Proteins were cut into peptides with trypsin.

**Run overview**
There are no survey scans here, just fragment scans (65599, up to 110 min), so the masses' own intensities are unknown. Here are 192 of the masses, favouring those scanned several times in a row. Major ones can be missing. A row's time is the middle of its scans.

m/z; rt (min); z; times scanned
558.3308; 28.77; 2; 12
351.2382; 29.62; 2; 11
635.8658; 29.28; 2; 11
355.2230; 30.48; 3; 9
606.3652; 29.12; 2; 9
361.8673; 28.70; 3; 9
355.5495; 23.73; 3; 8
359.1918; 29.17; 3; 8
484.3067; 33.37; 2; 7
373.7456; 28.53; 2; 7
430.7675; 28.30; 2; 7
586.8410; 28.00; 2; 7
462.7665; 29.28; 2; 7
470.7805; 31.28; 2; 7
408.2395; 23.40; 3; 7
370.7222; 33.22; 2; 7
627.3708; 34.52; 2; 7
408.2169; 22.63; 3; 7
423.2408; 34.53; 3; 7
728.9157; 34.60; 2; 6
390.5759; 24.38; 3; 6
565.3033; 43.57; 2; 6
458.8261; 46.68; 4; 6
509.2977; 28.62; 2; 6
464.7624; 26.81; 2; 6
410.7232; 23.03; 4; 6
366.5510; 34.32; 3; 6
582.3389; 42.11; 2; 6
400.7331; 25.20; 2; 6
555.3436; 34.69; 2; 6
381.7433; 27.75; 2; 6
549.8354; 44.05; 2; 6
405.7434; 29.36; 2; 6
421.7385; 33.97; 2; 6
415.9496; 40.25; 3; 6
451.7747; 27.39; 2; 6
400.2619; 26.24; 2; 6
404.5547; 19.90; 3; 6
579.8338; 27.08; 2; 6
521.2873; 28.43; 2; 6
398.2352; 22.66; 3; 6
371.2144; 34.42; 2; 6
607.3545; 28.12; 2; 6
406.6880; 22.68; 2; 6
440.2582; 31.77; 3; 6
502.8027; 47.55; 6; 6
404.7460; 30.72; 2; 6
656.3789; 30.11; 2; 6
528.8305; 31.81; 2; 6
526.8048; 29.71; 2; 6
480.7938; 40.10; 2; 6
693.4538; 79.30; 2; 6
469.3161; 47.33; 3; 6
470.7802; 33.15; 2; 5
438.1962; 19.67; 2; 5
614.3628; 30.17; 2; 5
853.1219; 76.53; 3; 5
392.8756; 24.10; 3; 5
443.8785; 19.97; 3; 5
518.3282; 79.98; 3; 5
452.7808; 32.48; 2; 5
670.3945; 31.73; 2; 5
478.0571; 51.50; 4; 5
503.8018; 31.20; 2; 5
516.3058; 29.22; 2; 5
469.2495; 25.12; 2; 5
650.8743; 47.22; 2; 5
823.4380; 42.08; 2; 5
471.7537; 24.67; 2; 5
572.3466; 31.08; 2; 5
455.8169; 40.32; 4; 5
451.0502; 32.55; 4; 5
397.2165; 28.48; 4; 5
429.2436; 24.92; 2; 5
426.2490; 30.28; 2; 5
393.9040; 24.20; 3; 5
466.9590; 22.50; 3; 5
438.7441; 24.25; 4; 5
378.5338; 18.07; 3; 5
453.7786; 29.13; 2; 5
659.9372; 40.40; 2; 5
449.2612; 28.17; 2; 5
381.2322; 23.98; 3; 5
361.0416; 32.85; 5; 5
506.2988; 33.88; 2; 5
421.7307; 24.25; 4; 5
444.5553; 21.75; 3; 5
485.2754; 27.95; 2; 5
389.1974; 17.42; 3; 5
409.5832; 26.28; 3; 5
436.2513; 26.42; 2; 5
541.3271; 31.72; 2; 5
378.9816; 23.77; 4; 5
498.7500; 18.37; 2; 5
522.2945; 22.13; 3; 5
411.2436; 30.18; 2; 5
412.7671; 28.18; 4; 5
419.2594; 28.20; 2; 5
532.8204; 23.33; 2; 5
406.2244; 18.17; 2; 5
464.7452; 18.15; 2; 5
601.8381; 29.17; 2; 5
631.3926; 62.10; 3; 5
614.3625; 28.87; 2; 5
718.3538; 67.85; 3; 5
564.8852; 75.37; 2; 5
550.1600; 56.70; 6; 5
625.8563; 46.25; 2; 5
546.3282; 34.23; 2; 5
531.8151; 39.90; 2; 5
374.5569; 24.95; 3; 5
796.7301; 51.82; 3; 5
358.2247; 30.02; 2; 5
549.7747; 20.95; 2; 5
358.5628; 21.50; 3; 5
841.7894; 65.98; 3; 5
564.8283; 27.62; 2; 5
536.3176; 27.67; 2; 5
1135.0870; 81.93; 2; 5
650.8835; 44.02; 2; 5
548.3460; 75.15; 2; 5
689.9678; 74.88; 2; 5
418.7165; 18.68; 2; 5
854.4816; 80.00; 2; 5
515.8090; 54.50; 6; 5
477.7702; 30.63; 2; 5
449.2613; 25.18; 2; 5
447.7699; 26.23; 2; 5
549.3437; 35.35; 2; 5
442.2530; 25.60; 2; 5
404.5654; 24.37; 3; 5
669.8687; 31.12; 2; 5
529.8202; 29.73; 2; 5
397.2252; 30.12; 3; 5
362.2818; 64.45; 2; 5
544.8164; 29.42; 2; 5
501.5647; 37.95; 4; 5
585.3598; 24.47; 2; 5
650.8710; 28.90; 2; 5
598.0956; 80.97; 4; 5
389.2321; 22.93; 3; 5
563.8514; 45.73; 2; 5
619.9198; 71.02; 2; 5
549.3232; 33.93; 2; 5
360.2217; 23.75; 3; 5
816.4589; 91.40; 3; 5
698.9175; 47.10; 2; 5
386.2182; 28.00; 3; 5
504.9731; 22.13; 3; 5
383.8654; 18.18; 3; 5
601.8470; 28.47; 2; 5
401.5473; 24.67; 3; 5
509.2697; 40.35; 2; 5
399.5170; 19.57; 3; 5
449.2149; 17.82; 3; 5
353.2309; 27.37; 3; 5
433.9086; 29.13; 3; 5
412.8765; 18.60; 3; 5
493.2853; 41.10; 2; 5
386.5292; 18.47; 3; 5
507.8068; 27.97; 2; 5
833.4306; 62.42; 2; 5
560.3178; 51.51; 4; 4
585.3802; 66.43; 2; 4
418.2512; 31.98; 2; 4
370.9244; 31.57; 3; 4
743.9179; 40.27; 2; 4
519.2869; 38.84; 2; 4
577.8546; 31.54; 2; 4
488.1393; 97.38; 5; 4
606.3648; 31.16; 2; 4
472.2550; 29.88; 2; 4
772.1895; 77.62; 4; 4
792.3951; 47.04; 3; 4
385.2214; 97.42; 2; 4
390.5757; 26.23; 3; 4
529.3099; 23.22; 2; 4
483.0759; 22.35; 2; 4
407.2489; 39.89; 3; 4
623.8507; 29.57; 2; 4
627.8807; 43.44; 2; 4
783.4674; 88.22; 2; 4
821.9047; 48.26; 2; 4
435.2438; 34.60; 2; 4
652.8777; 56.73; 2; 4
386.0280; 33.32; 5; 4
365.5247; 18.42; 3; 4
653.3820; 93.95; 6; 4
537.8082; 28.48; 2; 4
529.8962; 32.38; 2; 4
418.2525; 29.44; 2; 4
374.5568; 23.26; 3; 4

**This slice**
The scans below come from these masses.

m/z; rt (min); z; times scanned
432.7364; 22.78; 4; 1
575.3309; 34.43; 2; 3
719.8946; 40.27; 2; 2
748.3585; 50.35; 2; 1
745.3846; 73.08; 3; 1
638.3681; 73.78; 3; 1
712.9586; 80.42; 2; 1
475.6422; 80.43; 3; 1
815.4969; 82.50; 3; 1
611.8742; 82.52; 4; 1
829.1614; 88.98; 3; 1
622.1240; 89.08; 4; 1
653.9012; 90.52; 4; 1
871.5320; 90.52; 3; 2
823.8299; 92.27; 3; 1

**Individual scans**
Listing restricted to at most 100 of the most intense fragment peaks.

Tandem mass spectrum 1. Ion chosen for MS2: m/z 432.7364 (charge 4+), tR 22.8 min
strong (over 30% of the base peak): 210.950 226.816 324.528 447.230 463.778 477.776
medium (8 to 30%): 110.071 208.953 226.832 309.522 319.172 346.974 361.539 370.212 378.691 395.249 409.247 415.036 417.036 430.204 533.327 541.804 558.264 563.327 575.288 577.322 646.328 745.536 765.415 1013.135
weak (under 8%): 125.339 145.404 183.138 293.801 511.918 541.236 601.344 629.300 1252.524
Peptide matches: {"[+304.2071]-IDRGAHQAQQSGR": "almost certain"}
Fragment matches:
| m/z | ion |
|---|---|
| 110.071 | imm. H |
| 319.172 | y3 |
| 361.539 | b7^3+ |
| 378.691 | y7-H2O^2+ |
| 409.247 | b5^2+ |
| 430.204 | y4-NH3 |
| 447.230 | y4 |
| 477.776 | b6^2+ |
| 533.327 | b2 |
| 541.804 | b7^2+ |
| 558.264 | y5-NH3 |
| 575.288 | y5 |
| 577.322 | b8^2+ |
| 629.300 | y6-NH3 |
| 646.328 | y6 |

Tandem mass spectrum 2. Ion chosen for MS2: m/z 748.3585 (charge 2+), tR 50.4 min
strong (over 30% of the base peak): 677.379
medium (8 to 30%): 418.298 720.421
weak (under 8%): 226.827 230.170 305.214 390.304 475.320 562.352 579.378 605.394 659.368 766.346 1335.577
Peptide matches: {"[+304.2071]-YFN[+0.9840]GQQYDR": "about even"}
Fragment matches:
| m/z | ion |
|---|---|
| 305.214 | tag ion |
| 766.346 | y6 |

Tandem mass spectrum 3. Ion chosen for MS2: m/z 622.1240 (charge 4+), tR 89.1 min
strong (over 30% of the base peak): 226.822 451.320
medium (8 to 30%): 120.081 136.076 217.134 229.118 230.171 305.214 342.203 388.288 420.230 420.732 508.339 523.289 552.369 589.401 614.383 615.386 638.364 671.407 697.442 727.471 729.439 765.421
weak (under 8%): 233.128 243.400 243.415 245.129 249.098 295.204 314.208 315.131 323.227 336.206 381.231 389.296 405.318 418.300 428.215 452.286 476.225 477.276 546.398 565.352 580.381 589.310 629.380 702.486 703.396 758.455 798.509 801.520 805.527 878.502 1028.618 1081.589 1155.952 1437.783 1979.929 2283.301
Peptide matches: {"[+304.2071]-M[+15.9949]ALELFK[+304.2071]PFIYGK[+304.2071]": "almost certain"}
Fragment matches:
| m/z | ion |
|---|---|
| 120.081 | imm. F |
| 136.076 | imm. Y |
| 305.214 | tag ion |
| 336.206 | y3^2+ |
| 451.320 | y1 |
| 508.339 | y2 |
| 523.289 | b2 |
| 671.407 | y3 |
| 729.439 | b7^2+ |
| 765.421 | b4 |
| 878.502 | b5 |
| 1028.618 | y6 |

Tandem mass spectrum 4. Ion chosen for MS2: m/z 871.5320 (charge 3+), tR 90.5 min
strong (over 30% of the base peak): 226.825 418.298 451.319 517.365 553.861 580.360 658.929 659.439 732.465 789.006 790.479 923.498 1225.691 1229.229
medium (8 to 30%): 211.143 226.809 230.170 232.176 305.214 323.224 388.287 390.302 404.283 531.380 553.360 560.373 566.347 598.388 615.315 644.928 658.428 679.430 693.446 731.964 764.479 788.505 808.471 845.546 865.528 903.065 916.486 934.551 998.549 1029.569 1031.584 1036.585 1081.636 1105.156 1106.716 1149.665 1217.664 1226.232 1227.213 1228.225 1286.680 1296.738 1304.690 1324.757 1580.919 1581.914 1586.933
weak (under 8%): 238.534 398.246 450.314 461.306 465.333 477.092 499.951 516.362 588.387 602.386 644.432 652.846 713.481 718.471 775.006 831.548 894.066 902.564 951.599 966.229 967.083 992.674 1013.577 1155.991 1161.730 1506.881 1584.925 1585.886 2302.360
Peptide matches: {"[+304.2071]-VGVK[+304.2071]NPLFLLDEIDK[+304.2071]": "almost certain"}
Fragment matches:
| m/z | ion |
|---|---|
| 305.214 | tag ion |
| 404.283 | b1 |
| 451.319 | y1 |
| 461.306 | b2 |
| 553.861 | b5^2+ |
| 560.373 | b3 |
| 566.347 | y2 |
| 602.386 | b6^2+ |
| 658.929 | b7^2+ |
| 679.430 | y3 |
| 732.465 | b8^2+ |
| 789.006 | b9^2+ |
| 808.471 | y4 |
| 845.546 | b10^2+ |
| 865.528 | prec-H2O^3+ |
| 894.066 | b11-H2O^2+ |
| 903.065 | b11^2+ |
| 923.498 | y5 |
| 992.674 | b4 |
| 1036.585 | y6 |
| 1081.636 | b14^2+ |
| 1105.156 | y14^2+ |
| 1106.716 | b5 |
| 1149.665 | y7 |
| 1296.738 | y8 |
| 1506.881 | y10 |
Probable second peptide in the scan: [+304.2071]-LLQMPGSWSPLVSM[+15.9949]AIEK[+304.2071] (3+, m/z 871.15): b2 531.380, y2 580.360, b3 659.439, y3 693.446, y4 764.479, b4 790.479, y6 998.549, b7 1031.584, b8 1217.664, b9 1304.690

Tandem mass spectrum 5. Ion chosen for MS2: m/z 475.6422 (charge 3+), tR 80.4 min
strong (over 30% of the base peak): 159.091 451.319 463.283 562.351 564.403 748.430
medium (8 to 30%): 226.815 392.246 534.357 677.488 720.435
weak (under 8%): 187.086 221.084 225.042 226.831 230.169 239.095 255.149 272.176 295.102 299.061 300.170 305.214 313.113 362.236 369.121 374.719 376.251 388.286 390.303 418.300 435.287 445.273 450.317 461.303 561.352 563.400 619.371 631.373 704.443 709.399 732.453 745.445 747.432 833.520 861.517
Peptide matches: {"[+304.2071]-SAVWLIK[+304.2071]": "almost certain"}
Fragment matches:
| m/z | ion |
|---|---|
| 159.091 | imm. W |
| 272.176 | int. WL-CO |
| 300.170 | int. WL |
| 305.214 | tag ion |
| 392.246 | b1 |
| 435.287 | a2 |
| 445.273 | b2-H2O |
| 451.319 | y1 |
| 463.283 | b2 |
| 534.357 | a3 |
| 562.351 | b3 |
| 564.403 | y2 |
| 677.488 | y3 |
| 720.435 | a4 |
| 748.430 | b4 |
| 833.520 | a5 |
| 861.517 | b5 |

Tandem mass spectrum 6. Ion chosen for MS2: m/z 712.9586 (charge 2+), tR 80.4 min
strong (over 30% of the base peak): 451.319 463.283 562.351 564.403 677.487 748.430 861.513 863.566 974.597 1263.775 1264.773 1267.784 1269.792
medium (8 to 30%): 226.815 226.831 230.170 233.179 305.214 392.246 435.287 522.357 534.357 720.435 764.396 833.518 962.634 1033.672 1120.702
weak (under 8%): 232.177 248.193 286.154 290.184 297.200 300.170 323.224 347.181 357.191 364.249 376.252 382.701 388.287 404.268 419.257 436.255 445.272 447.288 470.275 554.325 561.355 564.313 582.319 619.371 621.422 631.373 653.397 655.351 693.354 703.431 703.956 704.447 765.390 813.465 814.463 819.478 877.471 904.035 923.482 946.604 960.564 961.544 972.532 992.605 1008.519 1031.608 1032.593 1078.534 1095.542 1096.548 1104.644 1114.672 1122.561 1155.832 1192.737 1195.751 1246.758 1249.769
The same neutral mass as scan 5, at another charge and at about the same time. The peaks in common include scan 5's b1, b2, b3, b4, b5, y1, y2 and y3.
Peptide matches: {"[+304.2071]-SAVWLIK[+304.2071]": "almost certain"}
Fragment matches:
| m/z | ion |
|---|---|
| 286.154 | int. VW |
| 300.170 | int. WL |
| 305.214 | tag ion |
| 357.191 | int. AVW |
| 364.249 | a1 |
| 392.246 | b1 |
| 435.287 | a2 |
| 445.272 | b2-H2O |
| 451.319 | y1 |
| 463.283 | b2 |
| 470.275 | int. AVWL |
| 534.357 | a3 |
| 562.351 | b3 |
| 564.403 | y2 |
| 677.487 | y3 |
| 703.956 | prec-H2O^2+ |
| 704.447 | prec-NH3^2+ |
| 720.435 | a4 |
| 748.430 | b4 |
| 833.518 | a5 |
| 861.513 | b5 |
| 863.566 | y4 |
| 946.604 | a6 |
| 962.634 | y5 |
| 974.597 | b6 |
| 1033.672 | y6 |

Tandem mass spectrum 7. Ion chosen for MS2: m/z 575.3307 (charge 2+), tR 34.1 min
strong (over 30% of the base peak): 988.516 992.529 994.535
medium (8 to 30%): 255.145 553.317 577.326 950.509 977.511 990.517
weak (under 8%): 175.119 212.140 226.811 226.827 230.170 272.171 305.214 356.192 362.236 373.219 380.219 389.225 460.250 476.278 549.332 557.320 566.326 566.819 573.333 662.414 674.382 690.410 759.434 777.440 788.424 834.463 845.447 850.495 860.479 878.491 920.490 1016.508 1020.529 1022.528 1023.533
Peptide matches: {"[+304.2071]-GNTISTPR": "almost certain"}
Fragment matches:
| m/z | ion |
|---|---|
| 175.119 | y1 |
| 255.145 | y2-NH3 |
| 272.171 | y2 |
| 305.214 | tag ion |
| 356.192 | y3-NH3 |
| 362.236 | b1 |
| 373.219 | y3 |
| 460.250 | y4 |
| 476.278 | b2 |
| 549.332 | a3 |
| 566.326 | prec-H2O^2+ |
| 566.819 | prec-NH3^2+ |
| 573.333 | y5 |
| 577.326 | b3 |
| 662.414 | a4 |
| 674.382 | y6 |
| 690.410 | b4 |
| 759.434 | b5-H2O |
| 777.440 | b5 |
| 788.424 | y7 |
| 850.495 | a6 |
| 860.479 | b6-H2O |
| 878.491 | b6 |

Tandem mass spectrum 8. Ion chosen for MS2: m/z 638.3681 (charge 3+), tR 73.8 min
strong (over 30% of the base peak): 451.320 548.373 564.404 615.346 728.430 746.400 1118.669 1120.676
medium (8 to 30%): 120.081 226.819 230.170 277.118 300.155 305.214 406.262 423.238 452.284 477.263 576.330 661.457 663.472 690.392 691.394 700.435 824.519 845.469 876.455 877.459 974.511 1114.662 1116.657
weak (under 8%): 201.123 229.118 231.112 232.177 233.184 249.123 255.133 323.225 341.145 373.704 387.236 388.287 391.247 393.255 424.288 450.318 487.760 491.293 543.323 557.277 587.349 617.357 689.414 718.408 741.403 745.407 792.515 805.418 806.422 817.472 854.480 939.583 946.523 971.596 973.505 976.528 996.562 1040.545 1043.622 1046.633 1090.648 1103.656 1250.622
Peptide matches: {"[+304.2071]-TPGGEVEFEVIK[+304.2071]": "almost certain"}
Fragment matches:
| m/z | ion |
|---|---|
| 120.081 | imm. F |
| 305.214 | tag ion |
| 341.145 | int. PGGE |
| 406.262 | b1 |
| 451.320 | y1 |
| 564.404 | y2 |
| 617.357 | b4 |
| 663.472 | y3 |
| 718.408 | a5 |
| 745.407 | y11-H2O^2+ |
| 746.400 | b5 |
| 792.515 | y4 |
| 817.472 | a6 |
| 845.469 | b6 |
| 939.583 | y5 |
| 946.523 | a7 |
| 974.511 | b7 |
| 1250.622 | b9 |

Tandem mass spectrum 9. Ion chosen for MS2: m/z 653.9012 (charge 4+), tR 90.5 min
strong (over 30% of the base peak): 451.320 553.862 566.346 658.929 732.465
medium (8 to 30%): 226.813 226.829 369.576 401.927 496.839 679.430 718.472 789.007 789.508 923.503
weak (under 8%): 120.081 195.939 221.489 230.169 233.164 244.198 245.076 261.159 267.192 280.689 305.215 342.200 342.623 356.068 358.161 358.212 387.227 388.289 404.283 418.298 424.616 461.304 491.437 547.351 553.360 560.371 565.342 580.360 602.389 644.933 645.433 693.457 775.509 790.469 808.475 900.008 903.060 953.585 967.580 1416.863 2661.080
Same neutral mass as scan 4, in a different charge state and at about the same time. Recurring here: scan 4's b8^2+, b9^2+, b11^2+, y1, y2, y3, y4 and y5.
Peptide matches: {"[+304.2071]-VGVK[+304.2071]NPLFLLDEIDK[+304.2071]": "almost certain"}
Fragment matches:
| m/z | ion |
|---|---|
| 120.081 | imm. F |
| 233.164 | int. LF-CO |
| 245.076 | int. DE |
| 261.159 | int. LF |
| 305.215 | tag ion |
| 342.200 | int. LLD |
| 358.161 | int. LDE |
| 358.212 | int. PLF |
| 404.283 | b1 |
| 451.320 | y1 |
| 461.304 | b2 |
| 496.839 | b4^2+ |
| 547.351 | int. K[+304.2071]N |
| 553.862 | b5^2+ |
| 560.371 | b3 |
| 566.346 | y2 |
| 602.389 | b6^2+ |
| 658.929 | b7^2+ |
| 679.430 | y3 |
| 732.465 | b8^2+ |
| 789.007 | b9^2+ |
| 789.508 | b9^2+ isotope |
| 790.469 | y4-H2O |
| 808.475 | y4 |
| 903.060 | b11^2+ |
| 923.503 | y5 |
| 967.580 | b12^2+ |

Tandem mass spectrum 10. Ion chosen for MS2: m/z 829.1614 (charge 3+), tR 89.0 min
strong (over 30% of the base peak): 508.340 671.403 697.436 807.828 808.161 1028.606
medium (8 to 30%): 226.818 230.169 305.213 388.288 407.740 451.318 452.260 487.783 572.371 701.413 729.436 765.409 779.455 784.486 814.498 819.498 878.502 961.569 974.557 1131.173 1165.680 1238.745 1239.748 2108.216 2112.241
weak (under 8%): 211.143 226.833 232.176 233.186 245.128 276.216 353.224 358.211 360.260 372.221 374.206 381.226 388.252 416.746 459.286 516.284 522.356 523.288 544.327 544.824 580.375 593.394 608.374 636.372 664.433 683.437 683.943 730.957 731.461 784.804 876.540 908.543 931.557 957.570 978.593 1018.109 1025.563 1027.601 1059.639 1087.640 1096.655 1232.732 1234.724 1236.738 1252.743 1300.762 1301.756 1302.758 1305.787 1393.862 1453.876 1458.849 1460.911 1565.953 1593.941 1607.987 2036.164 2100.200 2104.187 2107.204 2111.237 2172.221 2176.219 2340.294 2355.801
The same neutral mass as scan 3, in a different charge state and at about the same time. The peaks in common include scan 3's b2, b4, b5, b7^2+, y1, y2, y3 and y6.
Peptide matches: {"[+304.2071]-M[+15.9949]ALELFK[+304.2071]PFIYGK[+304.2071]": "almost certain"}
Fragment matches:
| m/z | ion |
|---|---|
| 305.213 | tag ion |
| 358.211 | int. PFI |
| 451.318 | y1 |
| 459.286 | b2-CH4SO |
| 508.340 | y2 |
| 523.288 | b2 |
| 572.371 | b3-CH4SO |
| 608.374 | a3 |
| 636.372 | b3 |
| 671.403 | y3 |
| 701.413 | b4-CH4SO |
| 729.436 | b7^2+ |
| 730.957 | y7^2+ |
| 731.461 | y7^2+ isotope |
| 765.409 | b4 |
| 784.486 | y4 |
| 807.828 | prec-CH4SO^3+ |
| 808.161 | prec-CH4SO^3+ isotope |
| 814.498 | b5-CH4SO |
| 878.502 | b5 |
| 931.557 | y5 |
| 961.569 | b6-CH4SO |
| 1025.563 | b6 |
| 1028.606 | y6 |
| 1393.862 | b7-CH4SO |
| 1460.911 | y7 |
| 1607.987 | y8 |
Probable second peptide in the scan: [+304.2071]-NQLTAAALFPLYVNAAAK[+304.2071] (3+, m/z 828.82): y2 522.356, y3 593.394, y4 664.433, b7 974.557, b8 1087.640

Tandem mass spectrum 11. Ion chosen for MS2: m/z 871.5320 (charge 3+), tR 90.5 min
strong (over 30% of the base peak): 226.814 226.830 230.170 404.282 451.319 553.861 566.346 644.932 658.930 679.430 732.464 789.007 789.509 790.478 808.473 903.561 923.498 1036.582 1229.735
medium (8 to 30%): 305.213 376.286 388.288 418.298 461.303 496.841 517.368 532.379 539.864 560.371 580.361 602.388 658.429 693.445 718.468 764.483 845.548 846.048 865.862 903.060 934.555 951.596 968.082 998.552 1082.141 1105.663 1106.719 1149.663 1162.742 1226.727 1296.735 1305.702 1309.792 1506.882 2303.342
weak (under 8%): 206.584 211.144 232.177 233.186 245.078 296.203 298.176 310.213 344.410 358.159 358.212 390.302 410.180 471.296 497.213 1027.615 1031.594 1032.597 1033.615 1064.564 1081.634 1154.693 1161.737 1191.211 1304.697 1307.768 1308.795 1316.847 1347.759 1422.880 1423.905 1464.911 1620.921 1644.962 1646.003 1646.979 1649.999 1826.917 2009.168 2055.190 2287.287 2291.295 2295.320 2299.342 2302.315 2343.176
Same precursor as scan 4 and at about the same time. The peaks in common include scan 4's y2, y3, y4, y5, y6, y7, y8 and y10.
Peptide matches: {"[+304.2071]-VGVK[+304.2071]NPLFLLDEIDK[+304.2071]": "almost certain"}
Fragment matches:
| m/z | ion |
|---|---|
| 211.144 | int. PL |
| 245.078 | int. DE |
| 305.213 | tag ion |
| 358.159 | int. LDE |
| 358.212 | int. PLF |
| 376.286 | a1 |
| 404.282 | b1 |
| 451.319 | y1 |
| 461.303 | b2 |
| 471.296 | int. PLFL |
| 496.841 | b4^2+ |
| 532.379 | a3 |
| 553.861 | b5^2+ |
| 560.371 | b3 |
| 566.346 | y2 |
| 602.388 | b6^2+ |
| 658.930 | b7^2+ |
| 679.430 | y3 |
| 732.464 | b8^2+ |
| 789.007 | b9^2+ |
| 789.509 | b9^2+ isotope |
| 808.473 | y4 |
| 845.548 | b10^2+ |
| 846.048 | b10^2+ isotope |
| 865.862 | prec-NH3^3+ |
| 903.060 | b11^2+ |
| 903.561 | b11^2+ isotope |
| 923.498 | y5 |
| 1036.582 | y6 |
| 1081.634 | b14^2+ |
| 1082.141 | b14^2+ isotope |
| 1106.719 | b5 |
| 1149.663 | y7 |
| 1296.735 | y8 |
| 1316.847 | b7 |
| 1506.882 | y10 |
| 1620.921 | y11 |
Probable second peptide in the scan: [+304.2071]-LLQMPGSWSPLVSM[+15.9949]AIEK[+304.2071] (3+, m/z 871.15): y2 580.361, y3 693.445, y4 764.483, b4 790.478, y6 998.552, b9 1304.697

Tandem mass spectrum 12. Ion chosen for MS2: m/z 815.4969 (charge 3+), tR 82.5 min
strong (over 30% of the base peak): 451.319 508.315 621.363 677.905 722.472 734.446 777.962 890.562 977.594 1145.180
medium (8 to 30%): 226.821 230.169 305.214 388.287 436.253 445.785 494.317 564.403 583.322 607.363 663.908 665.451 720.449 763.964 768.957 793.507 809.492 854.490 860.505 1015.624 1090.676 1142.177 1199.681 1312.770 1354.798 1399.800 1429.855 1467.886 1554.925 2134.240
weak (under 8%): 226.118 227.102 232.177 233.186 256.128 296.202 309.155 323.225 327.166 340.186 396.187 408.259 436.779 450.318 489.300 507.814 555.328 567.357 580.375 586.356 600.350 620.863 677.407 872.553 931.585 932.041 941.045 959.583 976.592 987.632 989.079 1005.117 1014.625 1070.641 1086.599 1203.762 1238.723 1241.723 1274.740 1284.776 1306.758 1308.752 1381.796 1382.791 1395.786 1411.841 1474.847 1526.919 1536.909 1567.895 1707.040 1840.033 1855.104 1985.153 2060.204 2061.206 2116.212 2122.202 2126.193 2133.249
Peptide matches: {"[+304.2071]-MFK[+304.2071]PELLSPAGTLK[+304.2071]": "almost certain"}
Fragment matches:
| m/z | ion |
|---|---|
| 226.118 | int. PAG |
| 227.102 | int. PE |
| 256.128 | int. SPA |
| 305.214 | tag ion |
| 327.166 | int. PAGT |
| 340.186 | int. PEL |
| 408.259 | a1 |
| 436.253 | b1 |
| 436.779 | y6-H2O^2+ |
| 445.785 | y6^2+ |
| 451.319 | y1 |
| 489.300 | y7^2+ |
| 508.315 | b3^2+ |
| 555.328 | a2 |
| 564.403 | y2 |
| 580.375 | int. FK[+304.2071] |
| 583.322 | b2 |
| 621.363 | b5^2+ |
| 665.451 | y3 |
| 677.905 | b6^2+ |
| 722.472 | y4 |
| 734.446 | b7^2+ |
| 768.957 | b8-H2O^2+ |
| 777.962 | b8^2+ |
| 793.507 | y5 |
| 809.492 | prec-H2O^3+ |
| 872.553 | y6-H2O |
| 890.562 | y6 |
| 931.585 | y12^2+ |
| 932.041 | b12-H2O^2+ |
| 941.045 | b12^2+ |
| 959.583 | y7-H2O |
| 977.594 | y7 |
| 987.632 | a3 |
| 989.079 | b13-NH3^2+ |
| 1005.117 | y13^2+ |
| 1015.624 | b3 |
| 1090.676 | y8 |
| 1203.762 | y9 |
| 1241.723 | b5 |
| 1354.798 | b6 |
| 1411.841 | y11-H2O |
| 1429.855 | y11 |
| 1467.886 | b7 |
| 1526.919 | a8 |
| 1536.909 | b8-H2O |
| 1554.925 | b8 |

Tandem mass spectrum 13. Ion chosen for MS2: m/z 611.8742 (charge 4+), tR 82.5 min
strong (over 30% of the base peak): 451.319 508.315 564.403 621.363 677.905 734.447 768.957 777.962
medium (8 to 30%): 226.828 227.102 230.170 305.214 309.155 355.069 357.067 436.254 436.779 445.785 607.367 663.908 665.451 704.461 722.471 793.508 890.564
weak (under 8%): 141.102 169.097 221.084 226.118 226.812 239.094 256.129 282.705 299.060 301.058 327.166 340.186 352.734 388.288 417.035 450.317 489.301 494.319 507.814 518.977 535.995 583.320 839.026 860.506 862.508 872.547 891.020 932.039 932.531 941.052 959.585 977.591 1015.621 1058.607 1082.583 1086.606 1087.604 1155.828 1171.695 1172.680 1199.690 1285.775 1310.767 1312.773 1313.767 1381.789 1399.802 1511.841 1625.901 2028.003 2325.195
The same neutral mass as scan 12, at another charge and at about the same time. The peaks in common include that scan's y2, y3, y4, y5, y6, y6^2+, y7 and y7^2+.
Peptide matches: {"[+304.2071]-MFK[+304.2071]PELLSPAGTLK[+304.2071]": "almost certain"}
Fragment matches:
| m/z | ion |
|---|---|
| 141.102 | int. PA-CO |
| 169.097 | int. PA |
| 226.118 | int. PAG |
| 227.102 | int. PE |
| 256.129 | int. SPA |
| 282.705 | y2^2+ |
| 305.214 | tag ion |
| 327.166 | int. PAGT |
| 340.186 | int. PEL |
| 352.734 | y4-H2O^2+ |
| 436.254 | b1 |
| 436.779 | y6-H2O^2+ |
| 445.785 | y6^2+ |
| 451.319 | y1 |
| 489.301 | y7^2+ |
| 508.315 | b3^2+ |
| 564.403 | y2 |
| 583.320 | b2 |
| 607.367 | prec-H2O^4+ |
| 621.363 | b5^2+ |
| 665.451 | y3 |
| 677.905 | b6^2+ |
| 704.461 | y4-H2O |
| 722.471 | y4 |
| 734.447 | b7^2+ |
| 768.957 | b8-H2O^2+ |
| 777.962 | b8^2+ |
| 793.508 | y5 |
| 872.547 | y6-H2O |
| 890.564 | y6 |
| 932.039 | b12-H2O^2+ |
| 932.531 | b12-NH3^2+ |
| 959.585 | y7-H2O |
| 977.591 | y7 |
| 1015.621 | b3 |

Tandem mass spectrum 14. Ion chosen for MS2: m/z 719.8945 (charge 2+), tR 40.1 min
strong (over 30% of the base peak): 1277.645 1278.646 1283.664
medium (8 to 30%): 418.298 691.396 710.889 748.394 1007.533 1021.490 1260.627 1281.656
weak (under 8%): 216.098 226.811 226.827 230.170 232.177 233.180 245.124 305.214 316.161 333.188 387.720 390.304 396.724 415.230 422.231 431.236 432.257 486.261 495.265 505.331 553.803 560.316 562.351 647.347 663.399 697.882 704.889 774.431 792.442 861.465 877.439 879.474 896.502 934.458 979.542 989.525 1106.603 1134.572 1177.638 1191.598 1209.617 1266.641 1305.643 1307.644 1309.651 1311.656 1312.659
Peptide matches: {"[+304.2071]-LSGETSQVASR": "almost certain"}
Fragment matches:
| m/z | ion |
|---|---|
| 245.124 | y2-NH3 |
| 305.214 | tag ion |
| 316.161 | y3-NH3 |
| 333.188 | y3 |
| 390.304 | a1 |
| 415.230 | y4-NH3 |
| 418.298 | b1 |
| 432.257 | y4 |
| 505.331 | b2 |
| 560.316 | y5 |
| 562.351 | b3 |
| 647.347 | y6 |
| 663.399 | a4 |
| 691.396 | b4 |
| 710.889 | prec-H2O^2+ |
| 748.394 | y7 |
| 774.431 | b5-H2O |
| 792.442 | b5 |
| 861.465 | b6-H2O |
| 877.439 | y8 |
| 879.474 | b6 |
| 934.458 | y9 |
| 979.542 | a7 |
| 989.525 | b7-H2O |
| 1007.533 | b7 |
| 1021.490 | y10 |
| 1106.603 | b8 |
| 1177.638 | b9 |

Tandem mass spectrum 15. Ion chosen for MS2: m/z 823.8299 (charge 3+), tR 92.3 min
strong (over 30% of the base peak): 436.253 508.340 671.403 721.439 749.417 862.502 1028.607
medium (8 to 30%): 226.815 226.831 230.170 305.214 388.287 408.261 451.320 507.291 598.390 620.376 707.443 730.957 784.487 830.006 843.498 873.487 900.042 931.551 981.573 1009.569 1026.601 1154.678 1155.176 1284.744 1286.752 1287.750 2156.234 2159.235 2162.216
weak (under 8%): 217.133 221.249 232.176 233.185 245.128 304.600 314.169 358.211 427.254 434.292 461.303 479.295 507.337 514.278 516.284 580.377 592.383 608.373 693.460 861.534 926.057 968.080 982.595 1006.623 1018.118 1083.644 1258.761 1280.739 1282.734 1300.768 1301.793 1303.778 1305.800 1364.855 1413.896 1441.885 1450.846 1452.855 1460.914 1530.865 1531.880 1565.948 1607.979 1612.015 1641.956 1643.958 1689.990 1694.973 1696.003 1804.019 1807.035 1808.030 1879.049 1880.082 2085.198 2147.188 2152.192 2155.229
Against scan 10, the neutral mass is about 15.99 Da lighter. The peaks in common include that scan's y2, y3, y4, y5, y6, y7, y7^2+ and y8. Shifted by that mass: scan 10's b2 to 507.291, b3 to 620.376, b4 to 749.417, b5 to 862.502, b6 to 1009.569.
Peptide matches: {"[+304.2071]-MALELFK[+304.2071]PFIYGK[+304.2071]": "almost certain"}
Fragment matches:
| m/z | ion |
|---|---|
| 217.133 | int. PF-CO |
| 245.128 | int. PF |
| 305.214 | tag ion |
| 314.169 | int. ALE |
| 358.211 | int. PFI |
| 408.261 | a1 |
| 427.254 | int. ALEL |
| 434.292 | y1-NH3 |
| 436.253 | b1 |
| 451.320 | y1 |
| 479.295 | a2 |
| 507.291 | b2 |
| 508.340 | y2 |
| 580.377 | int. FK[+304.2071] |
| 592.383 | a3 |
| 620.376 | b3 |
| 671.403 | y3 |
| 693.460 | int. LFK[+304.2071] |
| 721.439 | b7^2+ |
| 730.957 | y7^2+ |
| 749.417 | b4 |
| 784.487 | y4 |
| 843.498 | b9^2+ |
| 862.502 | b5 |
| 900.042 | b10^2+ |
| 931.551 | y5 |
| 981.573 | b11^2+ |
| 1009.569 | b6 |
| 1028.607 | y6 |
| 1460.914 | y7 |
| 1607.979 | y8 |

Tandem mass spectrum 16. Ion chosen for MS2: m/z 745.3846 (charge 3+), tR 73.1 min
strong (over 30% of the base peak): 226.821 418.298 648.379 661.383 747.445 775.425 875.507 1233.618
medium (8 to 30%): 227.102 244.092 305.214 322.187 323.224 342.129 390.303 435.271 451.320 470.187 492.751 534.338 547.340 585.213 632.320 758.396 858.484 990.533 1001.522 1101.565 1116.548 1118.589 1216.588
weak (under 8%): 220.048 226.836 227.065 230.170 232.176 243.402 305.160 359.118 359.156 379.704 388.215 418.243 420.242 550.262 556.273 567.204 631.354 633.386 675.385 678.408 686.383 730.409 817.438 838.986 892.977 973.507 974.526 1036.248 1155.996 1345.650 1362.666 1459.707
Peptide matches: {"[+304.2071]-LENNPEDQDQVNVLFR": "almost certain"}
Fragment matches:
| m/z | ion |
|---|---|
| 227.102 | int. PE |
| 244.092 | int. EN |
| 305.160 | y2-NH3 |
| 305.214 | tag ion |
| 322.187 | y2 |
| 342.129 | int. PED |
| 359.118 | int. DQD |
| 390.303 | a1 |
| 418.243 | y3-NH3 |
| 418.298 | b1 |
| 435.271 | y3 |
| 470.187 | int. PEDQ |
| 534.338 | y4 |
| 547.340 | b2 |
| 585.213 | int. PEDQD |
| 631.354 | y5-NH3 |
| 633.386 | a3 |
| 648.379 | y5 |
| 661.383 | b3 |
| 747.445 | y6 |
| 758.396 | b4-NH3 |
| 775.425 | b4 |
| 858.484 | y7-NH3 |
| 875.507 | y7 |
| 973.507 | y8-NH3 |
| 990.533 | y8 |
| 1001.522 | b6 |
| 1101.565 | y9-NH3 |
| 1116.548 | b7 |
| 1118.589 | y9 |
| 1216.588 | y10-NH3 |
| 1233.618 | y10 |
| 1362.666 | y11 |
| 1459.707 | y12 |

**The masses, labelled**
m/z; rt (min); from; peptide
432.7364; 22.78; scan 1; [+304.2071]-IDRGAHQAQQSGR
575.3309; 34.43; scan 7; [+304.2071]-GNTISTPR
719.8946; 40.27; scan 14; [+304.2071]-LSGETSQVASR
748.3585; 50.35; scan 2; [+304.2071]-YFN[+0.9840]GQQYDR (uncertain)
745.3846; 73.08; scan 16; [+304.2071]-LENNPEDQDQVNVLFR
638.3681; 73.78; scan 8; [+304.2071]-TPGGEVEFEVIK[+304.2071]
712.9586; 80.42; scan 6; [+304.2071]-SAVWLIK[+304.2071]
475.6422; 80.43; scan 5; [+304.2071]-SAVWLIK[+304.2071]
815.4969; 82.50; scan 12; [+304.2071]-MFK[+304.2071]PELLSPAGTLK[+304.2071]
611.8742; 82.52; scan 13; [+304.2071]-MFK[+304.2071]PELLSPAGTLK[+304.2071]
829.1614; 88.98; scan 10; [+304.2071]-M[+15.9949]ALELFK[+304.2071]PFIYGK[+304.2071]
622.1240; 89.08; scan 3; [+304.2071]-M[+15.9949]ALELFK[+304.2071]PFIYGK[+304.2071]
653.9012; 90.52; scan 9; [+304.2071]-VGVK[+304.2071]NPLFLLDEIDK[+304.2071]
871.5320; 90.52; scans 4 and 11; [+304.2071]-VGVK[+304.2071]NPLFLLDEIDK[+304.2071]
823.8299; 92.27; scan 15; [+304.2071]-MALELFK[+304.2071]PFIYGK[+304.2071]